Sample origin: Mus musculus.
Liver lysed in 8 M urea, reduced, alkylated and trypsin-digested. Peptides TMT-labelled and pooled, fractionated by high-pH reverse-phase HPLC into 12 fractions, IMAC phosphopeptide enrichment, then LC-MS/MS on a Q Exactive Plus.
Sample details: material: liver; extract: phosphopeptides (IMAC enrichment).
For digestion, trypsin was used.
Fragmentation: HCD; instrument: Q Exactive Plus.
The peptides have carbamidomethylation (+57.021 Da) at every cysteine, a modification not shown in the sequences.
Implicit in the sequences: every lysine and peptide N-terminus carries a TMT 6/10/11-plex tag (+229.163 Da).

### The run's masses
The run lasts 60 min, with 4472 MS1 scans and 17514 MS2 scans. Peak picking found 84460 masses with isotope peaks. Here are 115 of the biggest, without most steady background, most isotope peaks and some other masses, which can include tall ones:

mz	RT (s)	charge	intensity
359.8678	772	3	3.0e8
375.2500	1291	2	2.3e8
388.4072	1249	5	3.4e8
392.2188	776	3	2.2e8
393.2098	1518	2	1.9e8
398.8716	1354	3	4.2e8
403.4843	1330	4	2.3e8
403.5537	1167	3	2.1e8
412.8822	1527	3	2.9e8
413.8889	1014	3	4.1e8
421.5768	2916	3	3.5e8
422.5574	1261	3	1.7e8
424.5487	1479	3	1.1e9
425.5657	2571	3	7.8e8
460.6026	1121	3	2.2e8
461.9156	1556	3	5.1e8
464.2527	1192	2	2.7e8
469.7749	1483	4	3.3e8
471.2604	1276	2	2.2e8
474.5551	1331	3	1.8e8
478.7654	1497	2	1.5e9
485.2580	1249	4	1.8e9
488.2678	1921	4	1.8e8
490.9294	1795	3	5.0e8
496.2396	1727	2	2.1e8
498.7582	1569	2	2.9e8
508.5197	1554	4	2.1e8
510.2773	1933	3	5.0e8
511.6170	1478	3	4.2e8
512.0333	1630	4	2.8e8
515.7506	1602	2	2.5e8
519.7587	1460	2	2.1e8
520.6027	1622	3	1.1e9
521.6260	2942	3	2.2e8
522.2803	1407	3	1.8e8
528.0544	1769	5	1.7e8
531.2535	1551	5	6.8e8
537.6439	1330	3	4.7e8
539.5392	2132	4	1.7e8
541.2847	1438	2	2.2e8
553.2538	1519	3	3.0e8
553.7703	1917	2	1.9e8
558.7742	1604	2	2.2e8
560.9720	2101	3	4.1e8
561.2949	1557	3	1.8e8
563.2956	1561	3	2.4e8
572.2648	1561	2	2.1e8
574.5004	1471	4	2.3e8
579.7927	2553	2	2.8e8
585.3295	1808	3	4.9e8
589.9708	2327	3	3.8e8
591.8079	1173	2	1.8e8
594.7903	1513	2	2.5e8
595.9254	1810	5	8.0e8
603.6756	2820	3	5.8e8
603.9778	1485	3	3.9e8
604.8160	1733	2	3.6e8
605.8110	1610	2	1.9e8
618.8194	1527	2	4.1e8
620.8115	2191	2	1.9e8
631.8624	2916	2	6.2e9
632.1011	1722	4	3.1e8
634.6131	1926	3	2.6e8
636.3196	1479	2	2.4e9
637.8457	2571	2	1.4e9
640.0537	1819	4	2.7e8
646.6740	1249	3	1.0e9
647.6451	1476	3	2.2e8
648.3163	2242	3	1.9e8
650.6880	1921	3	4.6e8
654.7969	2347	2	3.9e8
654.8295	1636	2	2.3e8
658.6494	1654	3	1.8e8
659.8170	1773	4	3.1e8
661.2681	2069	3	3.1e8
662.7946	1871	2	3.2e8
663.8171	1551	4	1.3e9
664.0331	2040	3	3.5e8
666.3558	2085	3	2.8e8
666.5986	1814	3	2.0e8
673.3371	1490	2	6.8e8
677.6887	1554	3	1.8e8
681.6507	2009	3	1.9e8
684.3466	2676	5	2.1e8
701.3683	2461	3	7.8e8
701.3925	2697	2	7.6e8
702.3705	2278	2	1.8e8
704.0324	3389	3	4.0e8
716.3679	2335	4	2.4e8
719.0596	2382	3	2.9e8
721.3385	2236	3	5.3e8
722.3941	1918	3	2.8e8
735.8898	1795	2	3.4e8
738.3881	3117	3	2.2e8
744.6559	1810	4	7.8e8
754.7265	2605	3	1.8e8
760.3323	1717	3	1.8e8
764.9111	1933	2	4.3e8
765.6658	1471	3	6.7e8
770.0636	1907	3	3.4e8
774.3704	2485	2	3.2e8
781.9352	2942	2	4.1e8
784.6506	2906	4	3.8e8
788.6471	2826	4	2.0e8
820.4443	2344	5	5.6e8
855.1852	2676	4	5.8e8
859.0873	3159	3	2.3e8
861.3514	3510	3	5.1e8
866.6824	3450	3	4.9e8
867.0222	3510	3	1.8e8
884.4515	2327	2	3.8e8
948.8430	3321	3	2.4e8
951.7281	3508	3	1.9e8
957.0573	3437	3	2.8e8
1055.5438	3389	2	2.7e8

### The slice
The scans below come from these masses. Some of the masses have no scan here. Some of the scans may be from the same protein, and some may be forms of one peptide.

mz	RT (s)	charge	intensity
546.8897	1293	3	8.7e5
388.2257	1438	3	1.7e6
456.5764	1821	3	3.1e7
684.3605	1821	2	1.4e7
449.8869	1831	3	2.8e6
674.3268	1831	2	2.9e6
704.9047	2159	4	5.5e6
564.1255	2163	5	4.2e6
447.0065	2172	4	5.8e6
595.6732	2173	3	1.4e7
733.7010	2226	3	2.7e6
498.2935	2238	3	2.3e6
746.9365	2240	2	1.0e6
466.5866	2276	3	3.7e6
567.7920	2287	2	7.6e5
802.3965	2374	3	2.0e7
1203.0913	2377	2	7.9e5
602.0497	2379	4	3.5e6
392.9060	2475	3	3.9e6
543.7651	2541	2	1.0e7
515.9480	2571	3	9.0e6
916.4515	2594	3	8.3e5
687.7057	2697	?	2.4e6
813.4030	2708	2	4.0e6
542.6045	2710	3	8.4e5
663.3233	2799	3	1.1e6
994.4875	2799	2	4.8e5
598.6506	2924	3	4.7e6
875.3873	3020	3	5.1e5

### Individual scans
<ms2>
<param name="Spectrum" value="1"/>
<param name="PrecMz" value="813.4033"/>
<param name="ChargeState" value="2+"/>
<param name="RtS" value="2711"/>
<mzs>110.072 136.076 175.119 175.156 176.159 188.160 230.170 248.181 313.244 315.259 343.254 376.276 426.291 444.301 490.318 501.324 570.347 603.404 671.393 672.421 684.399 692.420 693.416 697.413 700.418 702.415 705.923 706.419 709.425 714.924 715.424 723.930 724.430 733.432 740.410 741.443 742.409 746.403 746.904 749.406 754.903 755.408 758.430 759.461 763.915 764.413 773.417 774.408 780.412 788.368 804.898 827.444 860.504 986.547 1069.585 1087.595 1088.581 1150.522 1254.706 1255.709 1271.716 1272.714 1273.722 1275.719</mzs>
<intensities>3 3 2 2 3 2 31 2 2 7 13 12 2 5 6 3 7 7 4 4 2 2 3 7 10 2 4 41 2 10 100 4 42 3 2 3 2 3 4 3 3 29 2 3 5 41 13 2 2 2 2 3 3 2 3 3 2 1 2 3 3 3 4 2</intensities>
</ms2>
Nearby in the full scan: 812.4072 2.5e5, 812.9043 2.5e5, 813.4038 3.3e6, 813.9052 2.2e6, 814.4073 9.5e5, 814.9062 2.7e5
Peptide matches:
  LTGS(ph)TSS(ph)LNK | probable
Peak identities: intact tag = 230.170, a(1)+ = 315.259, b(1)+ = 343.254, y(1)+ = 376.276, b(2)-H2O+ = 426.291, b(2)+ = 444.301, y(2)+ = 490.318, b(3)+ = 501.324, b(4)-H3PO4+ = 570.347, y(3)+ = 603.404, b(5)-H3PO4+ = 671.393, y(4)-H3PO4+ = 672.421, b(6)-H3PO4+ = 758.430, y(5)-H3PO4+ = 759.461, p-H3PO4++ = 764.413, y(6)-H3PO4+ = 860.504

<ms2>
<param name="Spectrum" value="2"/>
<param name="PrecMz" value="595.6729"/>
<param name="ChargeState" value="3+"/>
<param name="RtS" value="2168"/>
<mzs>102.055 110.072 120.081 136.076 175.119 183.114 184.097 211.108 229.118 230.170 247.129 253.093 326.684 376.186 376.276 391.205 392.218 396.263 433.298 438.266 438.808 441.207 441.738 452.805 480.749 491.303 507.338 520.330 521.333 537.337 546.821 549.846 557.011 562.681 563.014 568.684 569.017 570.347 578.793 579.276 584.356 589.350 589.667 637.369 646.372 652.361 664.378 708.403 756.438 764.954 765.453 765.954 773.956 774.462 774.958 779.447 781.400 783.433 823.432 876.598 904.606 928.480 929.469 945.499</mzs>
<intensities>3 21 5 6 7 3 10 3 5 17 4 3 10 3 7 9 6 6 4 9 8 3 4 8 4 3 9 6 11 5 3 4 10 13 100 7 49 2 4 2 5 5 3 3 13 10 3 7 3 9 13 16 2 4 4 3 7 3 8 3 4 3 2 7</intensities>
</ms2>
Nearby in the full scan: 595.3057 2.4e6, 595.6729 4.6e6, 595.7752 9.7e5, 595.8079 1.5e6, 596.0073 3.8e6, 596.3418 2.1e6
Peptide matches:
  KFGLHGS(ph)SGK | secure
Peak identities: immonium H = 110.072, immonium F = 120.081, intact tag = 230.170, y(1)+ = 376.276, y(6)-H3PO4++ = 392.218, b(3)++ = 396.263, y(2)+ = 433.298, y(6)++ = 441.207, b(4)++ = 452.805, y(3)+ = 520.330, b(5)++ = 521.333, b(6)++ = 549.846, p-H3PO4+++ = 563.014, b(7)-H3PO4++ = 584.356, y(4)-H3PO4+ = 589.350, p-H2O+++ = 589.667, y(5)-H3PO4+ = 646.372, y(6)-H3PO4+ = 783.433, b(4)+ = 904.606

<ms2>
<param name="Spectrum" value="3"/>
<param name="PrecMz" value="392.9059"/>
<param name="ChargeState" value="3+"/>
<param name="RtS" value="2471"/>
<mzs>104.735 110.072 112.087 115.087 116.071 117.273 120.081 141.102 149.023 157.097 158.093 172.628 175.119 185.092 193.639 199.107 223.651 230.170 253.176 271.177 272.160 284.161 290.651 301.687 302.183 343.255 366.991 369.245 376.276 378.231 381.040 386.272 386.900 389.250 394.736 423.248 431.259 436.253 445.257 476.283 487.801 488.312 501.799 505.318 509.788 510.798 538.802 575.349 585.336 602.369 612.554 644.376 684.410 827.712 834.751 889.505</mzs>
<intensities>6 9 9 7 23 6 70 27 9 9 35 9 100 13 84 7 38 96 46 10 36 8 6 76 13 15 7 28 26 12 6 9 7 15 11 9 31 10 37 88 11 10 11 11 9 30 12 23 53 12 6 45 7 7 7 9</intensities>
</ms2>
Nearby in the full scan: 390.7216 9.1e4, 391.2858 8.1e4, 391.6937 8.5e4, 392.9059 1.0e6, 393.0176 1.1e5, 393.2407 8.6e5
Peptide matches: unknown

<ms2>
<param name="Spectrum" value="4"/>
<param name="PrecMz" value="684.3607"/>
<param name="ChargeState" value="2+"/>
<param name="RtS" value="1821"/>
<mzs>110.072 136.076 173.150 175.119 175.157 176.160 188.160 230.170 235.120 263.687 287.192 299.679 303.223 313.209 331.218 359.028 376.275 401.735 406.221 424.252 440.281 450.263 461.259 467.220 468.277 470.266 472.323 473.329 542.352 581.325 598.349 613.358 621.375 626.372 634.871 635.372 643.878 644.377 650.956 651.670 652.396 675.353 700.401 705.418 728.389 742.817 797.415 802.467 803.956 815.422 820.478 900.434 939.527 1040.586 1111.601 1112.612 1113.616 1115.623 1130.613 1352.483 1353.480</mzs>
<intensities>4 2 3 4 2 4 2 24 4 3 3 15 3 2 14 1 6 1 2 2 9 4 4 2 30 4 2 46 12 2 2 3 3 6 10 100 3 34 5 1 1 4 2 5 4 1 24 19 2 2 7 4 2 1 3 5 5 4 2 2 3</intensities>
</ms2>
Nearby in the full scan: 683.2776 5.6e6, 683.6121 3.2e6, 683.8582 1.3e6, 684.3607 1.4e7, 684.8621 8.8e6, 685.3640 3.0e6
Peptide matches:
  THPYS(ph)PK | secure
Peak identities: immonium H = 110.072, immonium Y = 136.076, intact tag = 230.170, int HP = 235.120, a(1)+ = 303.223, b(1)+ = 331.218, y(1)+ = 376.275, y(5)-H3PO4++ = 401.735, a(2)+ = 440.281, b(2)-H2O+ = 450.263, b(2)+ = 468.277, y(6)-H3PO4++ = 470.266, y(2)+ = 473.329, y(3)-H3PO4+ = 542.352, p-H3PO4++ = 635.372, p-H2O++ = 675.353, a(4)+ = 700.401, y(4)-H3PO4+ = 705.418, b(4)+ = 728.389, b(5)-H3PO4+ = 797.415, y(5)-H3PO4+ = 802.467, y(5)+ = 900.434, y(6)-H3PO4+ = 939.527

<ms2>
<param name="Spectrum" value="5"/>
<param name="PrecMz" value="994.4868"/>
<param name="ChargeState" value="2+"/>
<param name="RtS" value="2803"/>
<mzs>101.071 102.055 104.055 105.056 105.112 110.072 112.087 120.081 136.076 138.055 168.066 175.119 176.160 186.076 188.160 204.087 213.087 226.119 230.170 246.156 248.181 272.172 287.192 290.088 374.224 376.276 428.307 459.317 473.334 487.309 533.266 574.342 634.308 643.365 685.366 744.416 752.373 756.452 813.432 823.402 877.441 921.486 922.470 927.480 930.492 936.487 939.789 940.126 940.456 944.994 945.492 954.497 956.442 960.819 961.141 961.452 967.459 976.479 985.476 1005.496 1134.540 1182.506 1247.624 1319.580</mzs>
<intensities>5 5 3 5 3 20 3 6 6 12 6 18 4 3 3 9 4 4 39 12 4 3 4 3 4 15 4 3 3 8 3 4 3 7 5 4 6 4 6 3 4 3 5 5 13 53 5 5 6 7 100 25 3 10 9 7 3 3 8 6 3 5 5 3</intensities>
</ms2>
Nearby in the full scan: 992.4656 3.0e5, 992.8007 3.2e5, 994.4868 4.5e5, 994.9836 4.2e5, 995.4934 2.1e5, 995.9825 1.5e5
Peptide matches:
  GSLSS(ph)LEQGSVTGTEAR | probable
Peak identities: immonium Q = 101.071, immonium E = 102.055, immonium R-NH3 = 112.087, y(1)+ = 175.119, intact tag = 230.170, y(2)+ = 246.156, b(1)+ = 287.192, b(2)+ = 374.224, a(3)+ = 459.317, b(3)+ = 487.309, y(5)+ = 533.266, b(4)+ = 574.342, b(5)-H3PO4+ = 643.365, b(6)-H3PO4+ = 756.452, y(9)+ = 877.441, p-H3PO4++ = 945.492, p-H2O++ = 985.476, y(10)+ = 1005.496, y(11)+ = 1134.540, y(12)+ = 1247.624

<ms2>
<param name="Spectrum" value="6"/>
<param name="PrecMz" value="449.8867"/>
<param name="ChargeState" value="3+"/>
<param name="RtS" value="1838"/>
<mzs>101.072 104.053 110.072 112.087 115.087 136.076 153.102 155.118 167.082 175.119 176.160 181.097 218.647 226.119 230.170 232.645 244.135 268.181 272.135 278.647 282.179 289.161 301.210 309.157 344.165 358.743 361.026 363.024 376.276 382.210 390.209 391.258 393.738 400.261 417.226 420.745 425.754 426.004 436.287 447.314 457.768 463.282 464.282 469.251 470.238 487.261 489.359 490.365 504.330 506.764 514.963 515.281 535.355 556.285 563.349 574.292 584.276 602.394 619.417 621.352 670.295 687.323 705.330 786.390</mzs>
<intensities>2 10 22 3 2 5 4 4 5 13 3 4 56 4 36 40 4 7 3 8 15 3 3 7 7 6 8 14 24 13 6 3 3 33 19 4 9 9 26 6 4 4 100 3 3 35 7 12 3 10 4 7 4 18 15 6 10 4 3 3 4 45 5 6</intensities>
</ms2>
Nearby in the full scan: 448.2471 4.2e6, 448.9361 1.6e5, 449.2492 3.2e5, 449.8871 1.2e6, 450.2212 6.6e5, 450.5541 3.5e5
Peptide matches:
  PHVMS(ph)PTNR | secure
Peak identities: immonium M = 104.053, immonium H = 110.072, immonium R-NH3 = 112.087, y(1)+ = 175.119, intact tag = 230.170, b(2)++ = 232.645, y(4)++ = 244.135, y(2)-NH3+ = 272.135, y(5)-H3PO4++ = 278.647, b(3)++ = 282.179, y(2)+ = 289.161, y(6)-H3PO4++ = 344.165, b(5)-H3PO4++ = 382.210, y(3)+ = 390.209, p-H3PO4+++ = 417.226, a(2)+ = 436.287, b(2)+ = 464.282, y(4)-H2O+ = 469.251, y(4)-NH3+ = 470.238, y(4)+ = 487.261, a(3)+ = 535.355, y(5)-H3PO4+ = 556.285, b(3)+ = 563.349, y(6)-H3PO4+ = 687.323, y(7)-H3PO4+ = 786.390

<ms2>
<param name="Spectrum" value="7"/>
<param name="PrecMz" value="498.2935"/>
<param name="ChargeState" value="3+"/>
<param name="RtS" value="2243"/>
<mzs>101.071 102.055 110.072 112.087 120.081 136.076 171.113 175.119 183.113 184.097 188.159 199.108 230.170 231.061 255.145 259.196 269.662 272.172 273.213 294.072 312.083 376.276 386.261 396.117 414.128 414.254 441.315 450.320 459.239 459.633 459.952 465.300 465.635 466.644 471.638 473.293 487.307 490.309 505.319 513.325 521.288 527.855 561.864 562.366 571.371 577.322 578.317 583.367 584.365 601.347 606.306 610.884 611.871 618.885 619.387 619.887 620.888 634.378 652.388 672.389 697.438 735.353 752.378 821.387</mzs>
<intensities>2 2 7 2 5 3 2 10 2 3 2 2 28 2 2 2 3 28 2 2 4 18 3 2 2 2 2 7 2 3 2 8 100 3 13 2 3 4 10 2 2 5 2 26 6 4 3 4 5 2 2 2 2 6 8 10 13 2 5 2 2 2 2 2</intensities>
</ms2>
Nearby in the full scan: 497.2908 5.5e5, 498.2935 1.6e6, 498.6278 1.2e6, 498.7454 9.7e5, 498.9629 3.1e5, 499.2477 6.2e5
Peptide matches:
  PSVALKS(ph)PR | secure
Peak identities: immonium R-NH3 = 112.087, int VA = 171.113, y(1)+ = 175.119, intact tag = 230.170, y(2)-NH3+ = 255.145, y(2)+ = 272.172, a(2)+ = 386.261, b(2)+ = 414.254, p-H3PO4+++ = 465.635, b(3)+ = 513.325, b(6)++ = 527.855, b(7)-H3PO4++ = 562.366, b(4)+ = 584.365, b(5)+ = 697.438

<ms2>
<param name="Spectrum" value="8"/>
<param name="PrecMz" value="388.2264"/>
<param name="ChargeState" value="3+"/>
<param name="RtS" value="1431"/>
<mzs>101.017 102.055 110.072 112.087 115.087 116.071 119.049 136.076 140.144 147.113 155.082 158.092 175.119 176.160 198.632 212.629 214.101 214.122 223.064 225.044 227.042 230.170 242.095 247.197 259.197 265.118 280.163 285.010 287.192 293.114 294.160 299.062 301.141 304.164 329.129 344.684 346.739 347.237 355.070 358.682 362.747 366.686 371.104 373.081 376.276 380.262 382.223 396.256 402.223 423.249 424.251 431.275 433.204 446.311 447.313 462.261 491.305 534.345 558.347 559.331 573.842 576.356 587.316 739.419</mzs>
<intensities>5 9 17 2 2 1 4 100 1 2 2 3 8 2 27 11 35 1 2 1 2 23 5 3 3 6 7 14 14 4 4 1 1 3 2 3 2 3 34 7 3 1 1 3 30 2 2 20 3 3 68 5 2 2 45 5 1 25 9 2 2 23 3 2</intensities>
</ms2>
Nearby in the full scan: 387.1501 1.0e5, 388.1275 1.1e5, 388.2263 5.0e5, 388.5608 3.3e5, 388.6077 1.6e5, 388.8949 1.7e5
Peptide matches: no peptide assigned

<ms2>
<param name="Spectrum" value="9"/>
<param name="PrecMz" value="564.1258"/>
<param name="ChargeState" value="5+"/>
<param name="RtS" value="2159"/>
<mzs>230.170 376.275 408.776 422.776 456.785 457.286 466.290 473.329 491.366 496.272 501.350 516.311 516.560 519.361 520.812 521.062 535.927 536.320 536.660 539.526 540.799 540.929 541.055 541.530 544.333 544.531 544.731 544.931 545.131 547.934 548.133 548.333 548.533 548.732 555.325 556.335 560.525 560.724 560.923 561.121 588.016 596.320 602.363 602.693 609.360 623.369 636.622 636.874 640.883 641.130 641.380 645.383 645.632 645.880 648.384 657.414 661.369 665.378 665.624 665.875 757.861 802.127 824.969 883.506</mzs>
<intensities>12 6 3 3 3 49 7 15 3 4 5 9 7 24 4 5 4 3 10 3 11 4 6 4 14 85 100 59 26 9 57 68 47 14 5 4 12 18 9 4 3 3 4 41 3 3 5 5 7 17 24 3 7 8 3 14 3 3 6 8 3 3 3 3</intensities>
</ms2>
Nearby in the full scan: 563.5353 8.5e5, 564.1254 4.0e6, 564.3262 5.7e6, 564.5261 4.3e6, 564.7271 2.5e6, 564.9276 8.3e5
Peptide matches:
  AKWS(ph)PTPNRKPEPSPK | probable
  AKWSPT(ph)PNRKPEPSPK | outside chance
Peak identities, assuming the first: intact tag = 230.170, y(1)+ = 376.275, b(3)++ = 422.776, b(4)-H3PO4++ = 457.286, y(8)+++ = 466.290, y(2)+ = 473.329, y(10)+++ = 536.660, p-H3PO4^5 = 544.531, p-H3PO4^5 M+1 = 544.731, p-H3PO4^5 M+2 = 544.931, p-H3PO4^5 M+3 = 545.131, b(6)-H3PO4++ = 556.335, p-H2O^5 = 560.525, p-NH3^5 = 560.724, p-NH3^5 M+1 = 560.923, p-NH3^5 M+2 = 561.121, b(6)-H2O++ = 596.320, y(12)+++ = 602.693, y(4)+ = 657.414, y(6)+ = 883.506

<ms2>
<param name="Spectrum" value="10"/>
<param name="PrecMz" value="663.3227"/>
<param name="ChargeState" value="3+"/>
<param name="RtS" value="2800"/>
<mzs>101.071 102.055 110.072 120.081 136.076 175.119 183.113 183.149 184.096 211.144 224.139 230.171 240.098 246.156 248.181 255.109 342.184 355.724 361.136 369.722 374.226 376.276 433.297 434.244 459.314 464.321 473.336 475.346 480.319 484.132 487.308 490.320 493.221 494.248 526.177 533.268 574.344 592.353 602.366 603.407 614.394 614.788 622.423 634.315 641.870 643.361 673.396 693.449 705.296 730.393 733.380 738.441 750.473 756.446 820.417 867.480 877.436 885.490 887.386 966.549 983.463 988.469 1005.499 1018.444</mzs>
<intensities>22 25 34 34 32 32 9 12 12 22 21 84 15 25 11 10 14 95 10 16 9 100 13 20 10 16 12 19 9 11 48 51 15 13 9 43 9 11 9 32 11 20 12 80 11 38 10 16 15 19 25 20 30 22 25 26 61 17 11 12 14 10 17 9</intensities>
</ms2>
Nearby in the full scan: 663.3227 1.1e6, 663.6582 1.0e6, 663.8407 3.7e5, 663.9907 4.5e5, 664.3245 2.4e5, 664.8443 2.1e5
The same neutral mass as scan 5, in a different charge state and at about the same time. Shared peaks include scan 5's b(2)+, b(3)+, b(4)+, y(1)+, y(2)+, y(5)+, y(9)+ and y(10)+.
Peptide matches:
  GSLSS(ph)LEQGSVTGTEAR | probable
Peak identities: immonium Q = 101.071, immonium E = 102.055, y(1)+ = 175.119, intact tag = 230.171, y(2)+ = 246.156, b(2)+ = 374.226, a(3)+ = 459.314, b(3)+ = 487.308, y(10)-H2O++ = 494.248, y(5)+ = 533.268, b(4)+ = 574.344, y(6)+ = 634.315, b(5)-H3PO4+ = 643.361, y(7)+ = 733.380, b(6)-H3PO4+ = 756.446, y(8)+ = 820.417, y(9)+ = 877.436, b(7)-H3PO4+ = 885.490, b(7)+ = 983.463, y(10)-NH3+ = 988.469, y(10)+ = 1005.499

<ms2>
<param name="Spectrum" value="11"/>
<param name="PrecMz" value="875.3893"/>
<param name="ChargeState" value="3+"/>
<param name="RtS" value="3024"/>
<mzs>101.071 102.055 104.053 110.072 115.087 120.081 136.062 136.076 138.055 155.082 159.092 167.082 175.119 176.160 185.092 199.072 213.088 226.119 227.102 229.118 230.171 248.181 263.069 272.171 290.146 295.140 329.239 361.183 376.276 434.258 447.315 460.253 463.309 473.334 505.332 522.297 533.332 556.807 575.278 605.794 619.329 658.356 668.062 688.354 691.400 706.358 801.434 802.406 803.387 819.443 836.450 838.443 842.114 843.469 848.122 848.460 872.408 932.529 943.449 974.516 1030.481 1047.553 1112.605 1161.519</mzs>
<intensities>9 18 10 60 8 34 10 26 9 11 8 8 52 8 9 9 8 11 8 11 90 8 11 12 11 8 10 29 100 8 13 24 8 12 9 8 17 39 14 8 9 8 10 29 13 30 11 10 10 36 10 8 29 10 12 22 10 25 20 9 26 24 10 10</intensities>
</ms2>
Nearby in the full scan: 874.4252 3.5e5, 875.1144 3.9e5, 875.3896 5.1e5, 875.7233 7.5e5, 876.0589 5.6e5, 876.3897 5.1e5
Peptide matches:
  SQSSSLLDM(ox)GNMSAS(ph)DLDVADR | secure
Peak identities: immonium Q = 101.071, immonium M = 104.053, y(1)+ = 175.119, intact tag = 230.171, y(2)+ = 290.146, y(3)+ = 361.183, y(4)+ = 460.253, y(5)+ = 575.278, b(4)+ = 619.329, b(5)+ = 706.358, b(6)-H2O+ = 801.434, b(6)-NH3+ = 802.406, y(7)+ = 803.387, b(6)+ = 819.443, y(8)-H3PO4+ = 872.408, b(7)+ = 932.529, y(9)-H3PO4+ = 943.449, y(10)-H3PO4+ = 1030.481, b(8)+ = 1047.553, y(11)-H3PO4+ = 1161.519

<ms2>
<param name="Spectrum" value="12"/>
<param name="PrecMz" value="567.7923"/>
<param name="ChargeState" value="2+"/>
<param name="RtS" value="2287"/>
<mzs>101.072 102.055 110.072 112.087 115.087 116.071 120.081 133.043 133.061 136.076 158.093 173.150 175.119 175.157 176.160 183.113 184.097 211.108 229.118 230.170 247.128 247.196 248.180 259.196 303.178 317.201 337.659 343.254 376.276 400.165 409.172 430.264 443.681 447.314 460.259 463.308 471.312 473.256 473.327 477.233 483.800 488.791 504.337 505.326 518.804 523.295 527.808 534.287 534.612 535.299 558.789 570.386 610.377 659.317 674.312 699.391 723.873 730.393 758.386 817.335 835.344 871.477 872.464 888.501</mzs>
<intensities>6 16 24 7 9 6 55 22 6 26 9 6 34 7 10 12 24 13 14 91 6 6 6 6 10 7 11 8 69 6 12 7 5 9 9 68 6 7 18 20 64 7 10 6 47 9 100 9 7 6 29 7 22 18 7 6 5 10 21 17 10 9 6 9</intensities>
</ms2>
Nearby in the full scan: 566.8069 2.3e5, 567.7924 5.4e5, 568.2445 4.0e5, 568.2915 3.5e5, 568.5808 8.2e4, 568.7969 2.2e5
Peptide matches: unknown

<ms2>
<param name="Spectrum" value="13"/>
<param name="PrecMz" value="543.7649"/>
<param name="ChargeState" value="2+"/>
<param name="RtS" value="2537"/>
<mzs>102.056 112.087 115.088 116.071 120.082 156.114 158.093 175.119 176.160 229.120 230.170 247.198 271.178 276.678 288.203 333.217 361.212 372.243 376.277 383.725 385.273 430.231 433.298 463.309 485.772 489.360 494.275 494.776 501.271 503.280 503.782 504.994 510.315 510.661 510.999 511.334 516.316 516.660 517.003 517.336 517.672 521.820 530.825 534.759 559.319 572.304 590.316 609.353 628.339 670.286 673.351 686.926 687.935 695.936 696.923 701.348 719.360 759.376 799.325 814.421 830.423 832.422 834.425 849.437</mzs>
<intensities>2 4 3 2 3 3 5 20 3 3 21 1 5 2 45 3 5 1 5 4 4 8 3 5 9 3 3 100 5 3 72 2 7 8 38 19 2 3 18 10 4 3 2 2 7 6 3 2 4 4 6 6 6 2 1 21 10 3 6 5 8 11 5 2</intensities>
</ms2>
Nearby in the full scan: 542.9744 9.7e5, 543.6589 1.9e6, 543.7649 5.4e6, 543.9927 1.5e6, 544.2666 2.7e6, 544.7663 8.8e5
Peptide matches:
  MS(ph)AAELR | secure
Peak identities: immonium E = 102.056, immonium R-NH3 = 112.087, y(1)-NH3+ = 158.093, y(1)+ = 175.119, intact tag = 230.170, y(2)-NH3+ = 271.178, y(2)+ = 288.203, a(1)+ = 333.217, b(1)+ = 361.212, b(2)-H3PO4+ = 430.231, p-H3PO4++ = 494.776, b(3)-H3PO4+ = 501.271, p-H2O++ = 534.759, y(5)+ = 559.319, b(4)-H3PO4+ = 572.304, y(6)-H3PO4+ = 628.339, b(4)+ = 670.286, b(5)-H3PO4+ = 701.348, b(5)+ = 799.325

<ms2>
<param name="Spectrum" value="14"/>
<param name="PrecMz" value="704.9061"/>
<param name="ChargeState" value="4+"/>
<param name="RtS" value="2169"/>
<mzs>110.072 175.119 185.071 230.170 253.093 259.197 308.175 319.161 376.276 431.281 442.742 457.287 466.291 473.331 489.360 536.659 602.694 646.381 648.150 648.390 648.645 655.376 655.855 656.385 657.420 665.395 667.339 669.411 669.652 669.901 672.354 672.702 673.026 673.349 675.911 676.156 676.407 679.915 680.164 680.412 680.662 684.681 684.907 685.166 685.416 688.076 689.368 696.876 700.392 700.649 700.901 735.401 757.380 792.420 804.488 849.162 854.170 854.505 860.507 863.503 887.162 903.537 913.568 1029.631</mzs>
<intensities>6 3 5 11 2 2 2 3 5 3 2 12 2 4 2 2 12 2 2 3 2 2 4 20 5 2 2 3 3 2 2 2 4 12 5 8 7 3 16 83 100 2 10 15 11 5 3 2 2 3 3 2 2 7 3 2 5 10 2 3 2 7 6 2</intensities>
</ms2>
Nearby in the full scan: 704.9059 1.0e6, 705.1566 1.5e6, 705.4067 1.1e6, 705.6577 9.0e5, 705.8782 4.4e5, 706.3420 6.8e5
Same neutral mass as scan 9, in a different charge state and at about the same time. Recurring here: that scan's y(1)+, y(2)+, y(4)+, y(8)+++, y(10)+++ and y(12)+++.
Peptide matches:
  AKWS(ph)PTPNRKPEPSPK | probable
Peak identities: intact tag = 230.170, y(1)+ = 376.276, b(4)-H3PO4++ = 457.287, y(8)+++ = 466.291, y(2)+ = 473.331, y(10)+++ = 536.659, y(12)+++ = 602.694, y(4)+ = 657.420, p-H3PO4++++ = 680.412, p-H3PO4++++ M+1 = 680.662, p-NH3++++ = 700.649, p-NH3++++ M+1 = 700.901, y(10)++ = 804.488, y(12)++ = 903.537, b(4)-H3PO4+ = 913.568

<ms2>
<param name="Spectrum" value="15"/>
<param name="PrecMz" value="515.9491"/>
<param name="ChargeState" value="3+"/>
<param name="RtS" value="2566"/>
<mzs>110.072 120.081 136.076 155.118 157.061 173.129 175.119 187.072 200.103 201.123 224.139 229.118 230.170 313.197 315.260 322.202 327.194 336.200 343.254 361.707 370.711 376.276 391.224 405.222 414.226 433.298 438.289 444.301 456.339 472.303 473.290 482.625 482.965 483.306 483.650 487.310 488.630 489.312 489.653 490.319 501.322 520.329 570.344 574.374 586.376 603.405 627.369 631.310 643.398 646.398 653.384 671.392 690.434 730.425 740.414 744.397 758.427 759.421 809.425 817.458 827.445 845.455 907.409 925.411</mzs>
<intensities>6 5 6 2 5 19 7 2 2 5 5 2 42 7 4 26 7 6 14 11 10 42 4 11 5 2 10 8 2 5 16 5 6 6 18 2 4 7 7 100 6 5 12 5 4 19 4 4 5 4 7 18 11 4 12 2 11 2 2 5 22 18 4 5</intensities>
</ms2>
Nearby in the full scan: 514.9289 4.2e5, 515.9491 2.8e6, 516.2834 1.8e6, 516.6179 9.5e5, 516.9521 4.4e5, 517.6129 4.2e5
Compared with scan 1, the neutral mass is about 79.97 Da lighter. Shared peaks include that scan's b(1)+, b(2)+, b(3)+, y(1)+, y(2)+ and y(3)+.
Peptide matches:
  LTGS(ph)TSSLNK | favoured
  LTGST(ph)SSLNK | outside chance
Peak identities, assuming the first: int SL-CO = 173.129, int SL = 201.123, intact tag = 230.170, a(1)+ = 315.260, b(1)+ = 343.254, y(1)+ = 376.276, b(2)+ = 444.301, y(2)-NH3+ = 473.290, y(2)+ = 490.319, b(3)+ = 501.322, b(4)-H3PO4+ = 570.344, y(3)-NH3+ = 586.376, y(3)+ = 603.405, b(5)-H3PO4+ = 671.392, y(4)+ = 690.434, b(6)-H3PO4+ = 758.427, b(7)-H3PO4+ = 845.455

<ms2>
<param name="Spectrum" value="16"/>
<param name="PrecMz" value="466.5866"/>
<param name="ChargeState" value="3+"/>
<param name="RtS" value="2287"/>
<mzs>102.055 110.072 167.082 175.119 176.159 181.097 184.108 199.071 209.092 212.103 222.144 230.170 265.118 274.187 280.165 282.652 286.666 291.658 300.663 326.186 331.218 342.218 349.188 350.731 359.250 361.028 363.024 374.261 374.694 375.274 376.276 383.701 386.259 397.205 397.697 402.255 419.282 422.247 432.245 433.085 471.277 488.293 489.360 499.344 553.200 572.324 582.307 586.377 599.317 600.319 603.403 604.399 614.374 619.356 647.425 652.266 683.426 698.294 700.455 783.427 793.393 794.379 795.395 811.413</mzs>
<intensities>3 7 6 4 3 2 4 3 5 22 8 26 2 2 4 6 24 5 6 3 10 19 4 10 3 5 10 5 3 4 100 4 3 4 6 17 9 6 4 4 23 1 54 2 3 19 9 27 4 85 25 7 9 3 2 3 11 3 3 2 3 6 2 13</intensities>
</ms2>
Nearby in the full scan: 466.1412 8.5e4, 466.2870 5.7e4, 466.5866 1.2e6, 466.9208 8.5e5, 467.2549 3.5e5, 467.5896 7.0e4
Peptide matches:
  TAS(ph)EPNLK | secure
Peak identities: immonium E = 102.055, int PN-CO = 184.108, int PN = 212.103, intact tag = 230.170, b(1)+ = 331.218, y(4)-NH3++ = 342.218, y(4)++ = 350.731, y(1)-NH3+ = 359.250, a(2)+ = 374.261, y(1)+ = 376.276, b(2)+ = 402.255, b(3)-H3PO4+ = 471.277, y(2)+ = 489.360, y(3)-NH3+ = 586.377, b(4)-H3PO4+ = 600.319, y(3)+ = 603.403, y(4)-NH3+ = 683.426, b(4)+ = 698.294, y(4)+ = 700.455, b(6)-H3PO4+ = 811.413

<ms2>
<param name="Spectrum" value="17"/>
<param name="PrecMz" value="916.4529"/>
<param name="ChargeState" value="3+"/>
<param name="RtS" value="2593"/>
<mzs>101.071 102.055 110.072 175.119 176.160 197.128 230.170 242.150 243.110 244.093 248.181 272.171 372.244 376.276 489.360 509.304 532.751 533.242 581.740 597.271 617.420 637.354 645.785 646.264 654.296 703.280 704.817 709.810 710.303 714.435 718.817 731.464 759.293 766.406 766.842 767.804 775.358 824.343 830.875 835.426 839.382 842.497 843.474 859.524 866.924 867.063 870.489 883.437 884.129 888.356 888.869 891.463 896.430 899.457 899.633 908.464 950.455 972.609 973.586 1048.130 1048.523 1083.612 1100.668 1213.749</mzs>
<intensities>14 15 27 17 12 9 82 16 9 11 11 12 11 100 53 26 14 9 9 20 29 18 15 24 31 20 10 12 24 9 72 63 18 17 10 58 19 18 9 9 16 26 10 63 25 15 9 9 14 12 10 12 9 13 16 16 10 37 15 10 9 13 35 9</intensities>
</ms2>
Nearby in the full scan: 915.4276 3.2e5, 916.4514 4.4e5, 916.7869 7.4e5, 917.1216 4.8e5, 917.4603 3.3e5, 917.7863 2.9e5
Peptide matches:
  AAHQES(ph)DNENEIQIQNQLK | secure
Peak identities: immonium Q = 101.071, immonium E = 102.055, immonium H = 110.072, intact tag = 230.170, int IQ = 242.150, int QN = 243.110, int NE = 244.093, b(2)+ = 372.244, y(1)+ = 376.276, y(2)+ = 489.360, b(3)+ = 509.304, b(8)-H3PO4++ = 532.751, b(8)++ = 581.740, b(9)-H3PO4++ = 597.271, y(3)+ = 617.420, b(9)++ = 646.264, b(10)-H3PO4++ = 654.296, b(10)++ = 703.280, y(4)-NH3+ = 714.435, b(11)-H3PO4++ = 718.817, y(4)+ = 731.464, b(11)-NH3++ = 759.293, b(5)+ = 766.406, b(11)++ = 767.804, b(12)-H3PO4++ = 775.358, b(12)++ = 824.343, b(6)-H3PO4+ = 835.426, b(13)-H3PO4++ = 839.382, y(5)-NH3+ = 842.497, y(5)+ = 859.524, y(13)-NH3++ = 899.457, b(7)-H3PO4+ = 950.455, y(6)+ = 972.609, y(7)+ = 1100.668, y(8)+ = 1213.749

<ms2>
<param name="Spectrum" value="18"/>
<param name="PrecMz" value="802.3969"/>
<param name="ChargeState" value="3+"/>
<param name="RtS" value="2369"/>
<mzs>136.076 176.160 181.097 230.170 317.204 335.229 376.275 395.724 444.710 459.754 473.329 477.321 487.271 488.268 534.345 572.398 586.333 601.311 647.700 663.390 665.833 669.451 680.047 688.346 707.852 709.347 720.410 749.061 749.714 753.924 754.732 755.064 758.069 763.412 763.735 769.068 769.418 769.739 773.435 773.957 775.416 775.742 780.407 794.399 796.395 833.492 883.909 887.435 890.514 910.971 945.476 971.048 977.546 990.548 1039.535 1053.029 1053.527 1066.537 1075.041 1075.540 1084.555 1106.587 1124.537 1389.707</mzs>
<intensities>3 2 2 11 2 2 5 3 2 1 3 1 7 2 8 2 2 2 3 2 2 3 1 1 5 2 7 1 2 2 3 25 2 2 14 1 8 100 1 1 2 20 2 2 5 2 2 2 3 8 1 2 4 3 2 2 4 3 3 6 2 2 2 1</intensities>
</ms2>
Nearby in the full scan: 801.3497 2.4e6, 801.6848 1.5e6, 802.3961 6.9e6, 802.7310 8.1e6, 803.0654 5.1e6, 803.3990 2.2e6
Peptide matches:
  STS(ph)FRQGPEESGLGEGTK | probable
  ST(ph)SFRQGPEESGLGEGTK | outside chance
Peak identities, assuming the first: intact tag = 230.170, b(1)+ = 317.204, y(1)+ = 376.275, b(5)-H3PO4++ = 395.724, b(5)++ = 444.710, b(6)-H3PO4++ = 459.754, y(2)+ = 477.321, b(3)-H3PO4+ = 487.271, b(7)-H3PO4++ = 488.268, y(3)+ = 534.345, b(9)-H3PO4++ = 601.311, y(4)+ = 663.390, b(10)-H3PO4++ = 665.833, b(11)-H3PO4++ = 709.347, y(5)+ = 720.410, p-H3PO4+++ = 769.739, b(13)-H3PO4++ = 794.399, p-H2O+++ = 796.395, y(6)+ = 833.492, b(15)-H3PO4++ = 887.435, y(7)+ = 890.514, y(15)++ = 910.971, y(16)-H3PO4++ = 945.476, y(8)+ = 977.546, y(9)+ = 1106.587, y(12)+ = 1389.707

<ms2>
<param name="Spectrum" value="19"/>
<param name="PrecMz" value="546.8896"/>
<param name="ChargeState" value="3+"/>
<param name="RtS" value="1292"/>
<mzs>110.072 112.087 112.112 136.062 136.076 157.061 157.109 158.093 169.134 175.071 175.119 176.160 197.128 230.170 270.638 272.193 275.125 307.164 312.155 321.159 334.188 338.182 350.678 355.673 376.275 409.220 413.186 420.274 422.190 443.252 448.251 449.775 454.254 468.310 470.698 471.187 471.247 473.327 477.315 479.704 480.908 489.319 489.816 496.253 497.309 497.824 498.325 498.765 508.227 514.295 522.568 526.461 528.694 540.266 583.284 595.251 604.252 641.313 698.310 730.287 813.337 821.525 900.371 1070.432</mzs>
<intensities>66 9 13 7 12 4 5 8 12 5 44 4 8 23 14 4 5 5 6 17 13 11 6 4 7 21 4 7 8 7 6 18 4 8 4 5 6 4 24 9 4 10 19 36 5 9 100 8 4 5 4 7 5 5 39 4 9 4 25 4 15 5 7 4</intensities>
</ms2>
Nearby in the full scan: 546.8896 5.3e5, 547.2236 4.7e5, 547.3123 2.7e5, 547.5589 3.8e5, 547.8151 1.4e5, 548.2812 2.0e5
Peptide matches: unknown

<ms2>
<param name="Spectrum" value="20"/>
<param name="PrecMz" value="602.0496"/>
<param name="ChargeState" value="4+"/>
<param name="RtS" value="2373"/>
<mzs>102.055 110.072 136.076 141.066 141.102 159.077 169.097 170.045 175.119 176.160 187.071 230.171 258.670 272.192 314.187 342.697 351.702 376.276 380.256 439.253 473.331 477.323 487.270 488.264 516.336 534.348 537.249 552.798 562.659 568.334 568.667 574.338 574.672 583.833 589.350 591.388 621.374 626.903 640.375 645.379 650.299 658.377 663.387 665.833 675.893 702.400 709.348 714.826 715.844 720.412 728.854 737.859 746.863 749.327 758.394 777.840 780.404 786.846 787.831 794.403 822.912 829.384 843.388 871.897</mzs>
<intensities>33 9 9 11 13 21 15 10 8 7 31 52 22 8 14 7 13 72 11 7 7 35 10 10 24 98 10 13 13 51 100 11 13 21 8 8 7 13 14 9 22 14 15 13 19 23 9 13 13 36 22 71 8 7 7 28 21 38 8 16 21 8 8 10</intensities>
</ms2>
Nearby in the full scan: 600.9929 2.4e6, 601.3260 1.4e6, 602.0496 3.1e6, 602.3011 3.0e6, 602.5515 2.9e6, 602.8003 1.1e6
Same neutral mass as scan 18, at another charge and at about the same time. A modification may sit on another residue here, which would move the fragments between the two sites. Recurring here: scan 18's y(1)+, y(2)+, y(3)+, y(4)+ and y(5)+.
Peptide matches:
  S(ph)TSFRQGPEESGLGEGTK | uncertain
  STS(ph)FRQGPEESGLGEGTK | outside chance
  ST(ph)SFRQGPEESGLGEGTK | outside chance
Peak identities, assuming the first: immonium E = 102.055, int GT-H2O = 141.066, int GT = 159.077, int GE = 187.071, intact tag = 230.171, y(3)-H2O++ = 258.670, y(5)-H2O++ = 351.702, y(1)+ = 376.276, y(2)+ = 477.323, b(3)-H3PO4+ = 487.270, b(7)-H3PO4++ = 488.264, y(3)-H2O+ = 516.336, y(3)+ = 534.348, b(7)++ = 537.249, y(4)-H2O+ = 645.379, b(9)++ = 650.299, y(4)+ = 663.387, b(10)-H3PO4++ = 665.833, y(5)-H2O+ = 702.400, b(11)-H3PO4++ = 709.348, b(10)++ = 714.826, y(5)+ = 720.412, b(12)-H3PO4++ = 737.859, b(11)-H2O++ = 749.327, b(12)-H2O++ = 777.840, b(12)++ = 786.846, b(13)-H3PO4++ = 794.403, b(14)-H3PO4++ = 822.912, b(13)++ = 843.388, b(14)++ = 871.897

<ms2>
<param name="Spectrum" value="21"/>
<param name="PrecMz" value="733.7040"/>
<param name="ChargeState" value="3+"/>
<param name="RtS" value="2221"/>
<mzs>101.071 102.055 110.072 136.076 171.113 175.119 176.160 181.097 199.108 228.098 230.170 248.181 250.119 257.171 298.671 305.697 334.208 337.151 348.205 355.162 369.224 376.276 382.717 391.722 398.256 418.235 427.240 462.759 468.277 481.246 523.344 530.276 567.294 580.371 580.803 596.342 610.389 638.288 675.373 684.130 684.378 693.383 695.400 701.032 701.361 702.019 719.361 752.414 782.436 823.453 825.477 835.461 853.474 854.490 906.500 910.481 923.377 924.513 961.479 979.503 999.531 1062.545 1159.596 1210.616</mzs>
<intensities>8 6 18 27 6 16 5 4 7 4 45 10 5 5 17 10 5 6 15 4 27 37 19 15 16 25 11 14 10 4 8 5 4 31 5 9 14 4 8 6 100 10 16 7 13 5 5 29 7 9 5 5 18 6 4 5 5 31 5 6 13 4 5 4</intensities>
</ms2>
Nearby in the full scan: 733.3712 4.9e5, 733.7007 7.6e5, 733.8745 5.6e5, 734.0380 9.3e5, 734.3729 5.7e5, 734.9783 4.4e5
Peptide matches:
  THQVSAAPTS(ph)SAGDGFK | favoured
  THQVSAAPT(ph)SSAGDGFK | outside chance
  THQVSAAPTSS(ph)AGDGFK | outside chance
Peak identities, assuming the first: immonium Q = 101.071, immonium H = 110.072, int PT-CO = 171.113, int PT-H2O = 181.097, int PT = 199.108, intact tag = 230.170, b(3)++ = 298.671, b(4)++ = 348.205, y(1)+ = 376.276, b(5)-H2O++ = 382.717, b(5)++ = 391.722, b(6)-H2O++ = 418.235, b(6)++ = 427.240, b(7)++ = 462.759, b(2)+ = 468.277, y(2)+ = 523.344, y(3)+ = 580.371, b(4)+ = 695.400, y(5)+ = 752.414, b(5)+ = 782.436, y(6)+ = 823.453, a(6)+ = 825.477, b(6)-H2O+ = 835.461, b(6)+ = 853.474, b(7)-H2O+ = 906.500, y(7)+ = 910.481, b(7)+ = 924.513, y(8)-H3PO4+ = 979.503

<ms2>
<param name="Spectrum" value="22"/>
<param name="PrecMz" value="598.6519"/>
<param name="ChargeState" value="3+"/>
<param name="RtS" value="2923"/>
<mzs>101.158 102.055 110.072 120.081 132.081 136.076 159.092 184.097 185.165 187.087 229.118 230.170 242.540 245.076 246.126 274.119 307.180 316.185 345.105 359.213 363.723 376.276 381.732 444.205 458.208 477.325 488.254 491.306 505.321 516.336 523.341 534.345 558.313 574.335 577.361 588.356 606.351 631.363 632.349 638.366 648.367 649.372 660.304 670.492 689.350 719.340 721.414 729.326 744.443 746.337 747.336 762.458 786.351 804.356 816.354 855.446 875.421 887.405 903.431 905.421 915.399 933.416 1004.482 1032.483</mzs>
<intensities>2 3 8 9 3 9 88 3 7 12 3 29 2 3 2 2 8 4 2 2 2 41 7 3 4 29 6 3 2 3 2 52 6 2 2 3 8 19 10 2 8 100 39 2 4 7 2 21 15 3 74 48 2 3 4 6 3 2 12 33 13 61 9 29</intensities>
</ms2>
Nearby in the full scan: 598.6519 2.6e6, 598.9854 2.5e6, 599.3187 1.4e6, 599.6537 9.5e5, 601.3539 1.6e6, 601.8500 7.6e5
Peptide matches: no peptide assigned

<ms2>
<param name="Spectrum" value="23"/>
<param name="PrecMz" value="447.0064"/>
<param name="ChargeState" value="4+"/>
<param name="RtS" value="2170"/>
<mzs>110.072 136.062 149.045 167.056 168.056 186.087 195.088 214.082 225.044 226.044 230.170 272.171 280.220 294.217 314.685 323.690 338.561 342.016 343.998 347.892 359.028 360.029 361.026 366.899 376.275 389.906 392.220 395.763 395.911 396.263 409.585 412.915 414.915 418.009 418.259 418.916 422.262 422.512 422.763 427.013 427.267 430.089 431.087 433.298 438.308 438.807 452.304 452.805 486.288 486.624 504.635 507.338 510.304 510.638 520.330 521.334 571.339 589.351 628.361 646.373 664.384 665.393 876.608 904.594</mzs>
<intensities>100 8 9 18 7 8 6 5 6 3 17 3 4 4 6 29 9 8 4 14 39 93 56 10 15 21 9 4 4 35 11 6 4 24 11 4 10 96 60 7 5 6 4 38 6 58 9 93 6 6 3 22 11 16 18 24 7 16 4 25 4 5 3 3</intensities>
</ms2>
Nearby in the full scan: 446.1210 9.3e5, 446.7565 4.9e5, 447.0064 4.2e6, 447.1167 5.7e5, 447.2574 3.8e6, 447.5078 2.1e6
Same neutral mass as scan 2, in a different charge state and at about the same time. Recurring here: that scan's b(3)++, b(4)+, b(4)++, b(5)++, y(1)+, y(2)+ and y(3)+.
Peptide matches:
  KFGLHGS(ph)SGK | secure
Peak identities: immonium H = 110.072, int HG = 195.088, intact tag = 230.170, b(1)++ = 294.217, y(5)-H3PO4++ = 323.690, b(5)+++ = 347.892, b(6)+++ = 366.899, y(1)+ = 376.275, y(6)-H3PO4++ = 392.220, b(3)++ = 396.263, p-H3PO4++++ = 422.512, p-H3PO4++++ M+1 = 422.763, y(2)+ = 433.298, b(4)++ = 452.805, y(3)+ = 520.330, b(5)++ = 521.334, y(4)-H3PO4+ = 589.351, y(5)-H3PO4+ = 646.373, a(4)+ = 876.608, b(4)+ = 904.594

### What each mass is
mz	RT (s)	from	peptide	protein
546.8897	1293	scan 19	unlabelled	-
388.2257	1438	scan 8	unlabelled	-
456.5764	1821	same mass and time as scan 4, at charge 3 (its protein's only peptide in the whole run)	THPYS(ph)PK	Usf1 (or a close relative) (rests on one peptide)
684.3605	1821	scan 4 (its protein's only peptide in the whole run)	THPYS(ph)PK	Usf1 (or a close relative) (rests on one peptide)
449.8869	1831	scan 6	PHVMS(ph)PTNR	Rere
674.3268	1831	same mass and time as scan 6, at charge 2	PHVMS(ph)PTNR	Rere
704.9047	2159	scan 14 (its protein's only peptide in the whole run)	AKWS(ph)PTPNRKPEPSPK	Cdhr5 (rests on one peptide)
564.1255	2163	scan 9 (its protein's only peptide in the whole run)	AKWS(ph)PTPNRKPEPSPK (site uncertain)	Cdhr5 (rests on one peptide)
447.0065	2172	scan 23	KFGLHGS(ph)SGK	Exoc1
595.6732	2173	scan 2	KFGLHGS(ph)SGK	Exoc1
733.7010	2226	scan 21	THQVSAAPTS(ph)SAGDGFK (site uncertain)	Scp2
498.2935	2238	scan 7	PSVALKS(ph)PR	Scp2
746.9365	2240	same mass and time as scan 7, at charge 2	PSVALKS(ph)PR	Scp2
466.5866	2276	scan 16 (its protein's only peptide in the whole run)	TAS(ph)EPNLK	Hdac9 (or a close relative) (rests on one peptide)
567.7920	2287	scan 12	unlabelled	-
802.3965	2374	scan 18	STS(ph)FRQGPEESGLGEGTK (site uncertain)	Myo18a
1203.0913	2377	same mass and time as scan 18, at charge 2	STS(ph)FRQGPEESGLGEGTK (site uncertain)	Myo18a
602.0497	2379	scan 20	S(ph)TSFRQGPEESGLGEGTK (site uncertain)	Myo18a
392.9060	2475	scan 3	unlabelled	-
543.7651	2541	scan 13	MS(ph)AAELR	Myo18a
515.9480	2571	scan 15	LTGS(ph)TSSLNK (site uncertain)	Exoc1
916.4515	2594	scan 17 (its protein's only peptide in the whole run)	AAHQES(ph)DNENEIQIQNQLK	Zmym4 (rests on one peptide)
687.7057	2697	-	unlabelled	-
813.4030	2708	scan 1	LTGS(ph)TSS(ph)LNK	Exoc1
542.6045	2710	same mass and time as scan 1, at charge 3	LTGS(ph)TSS(ph)LNK	Exoc1
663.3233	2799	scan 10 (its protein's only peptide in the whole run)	GSLSS(ph)LEQGSVTGTEAR	Abcg5 (rests on one peptide)
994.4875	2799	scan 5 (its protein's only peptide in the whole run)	GSLSS(ph)LEQGSVTGTEAR	Abcg5 (rests on one peptide)
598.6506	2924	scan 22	unlabelled	-
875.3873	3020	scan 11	SQSSSLLDM(ox)GNMSAS(ph)DLDVADR	Exoc1

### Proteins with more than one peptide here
- Scans 1, 2, 11, 15 and 23: 3 peptides of Exocyst complex component 1 (Exoc1, Q5PPR2). These scans cover residues 442-461 and 472-493 of its 879 residues.
- Scans 7 and 21: 2 peptides of Sterol carrier protein 2 (Scp2, P32020). These scans cover residues 2-10 and 416-432 of its 547 residues.
- Scans 13, 18 and 20: 2 peptides of Unconventional myosin-XVIIIa (Myo18a, Q9JMH9). These scans cover residues 28-34 and 726-743 of its 2050 residues.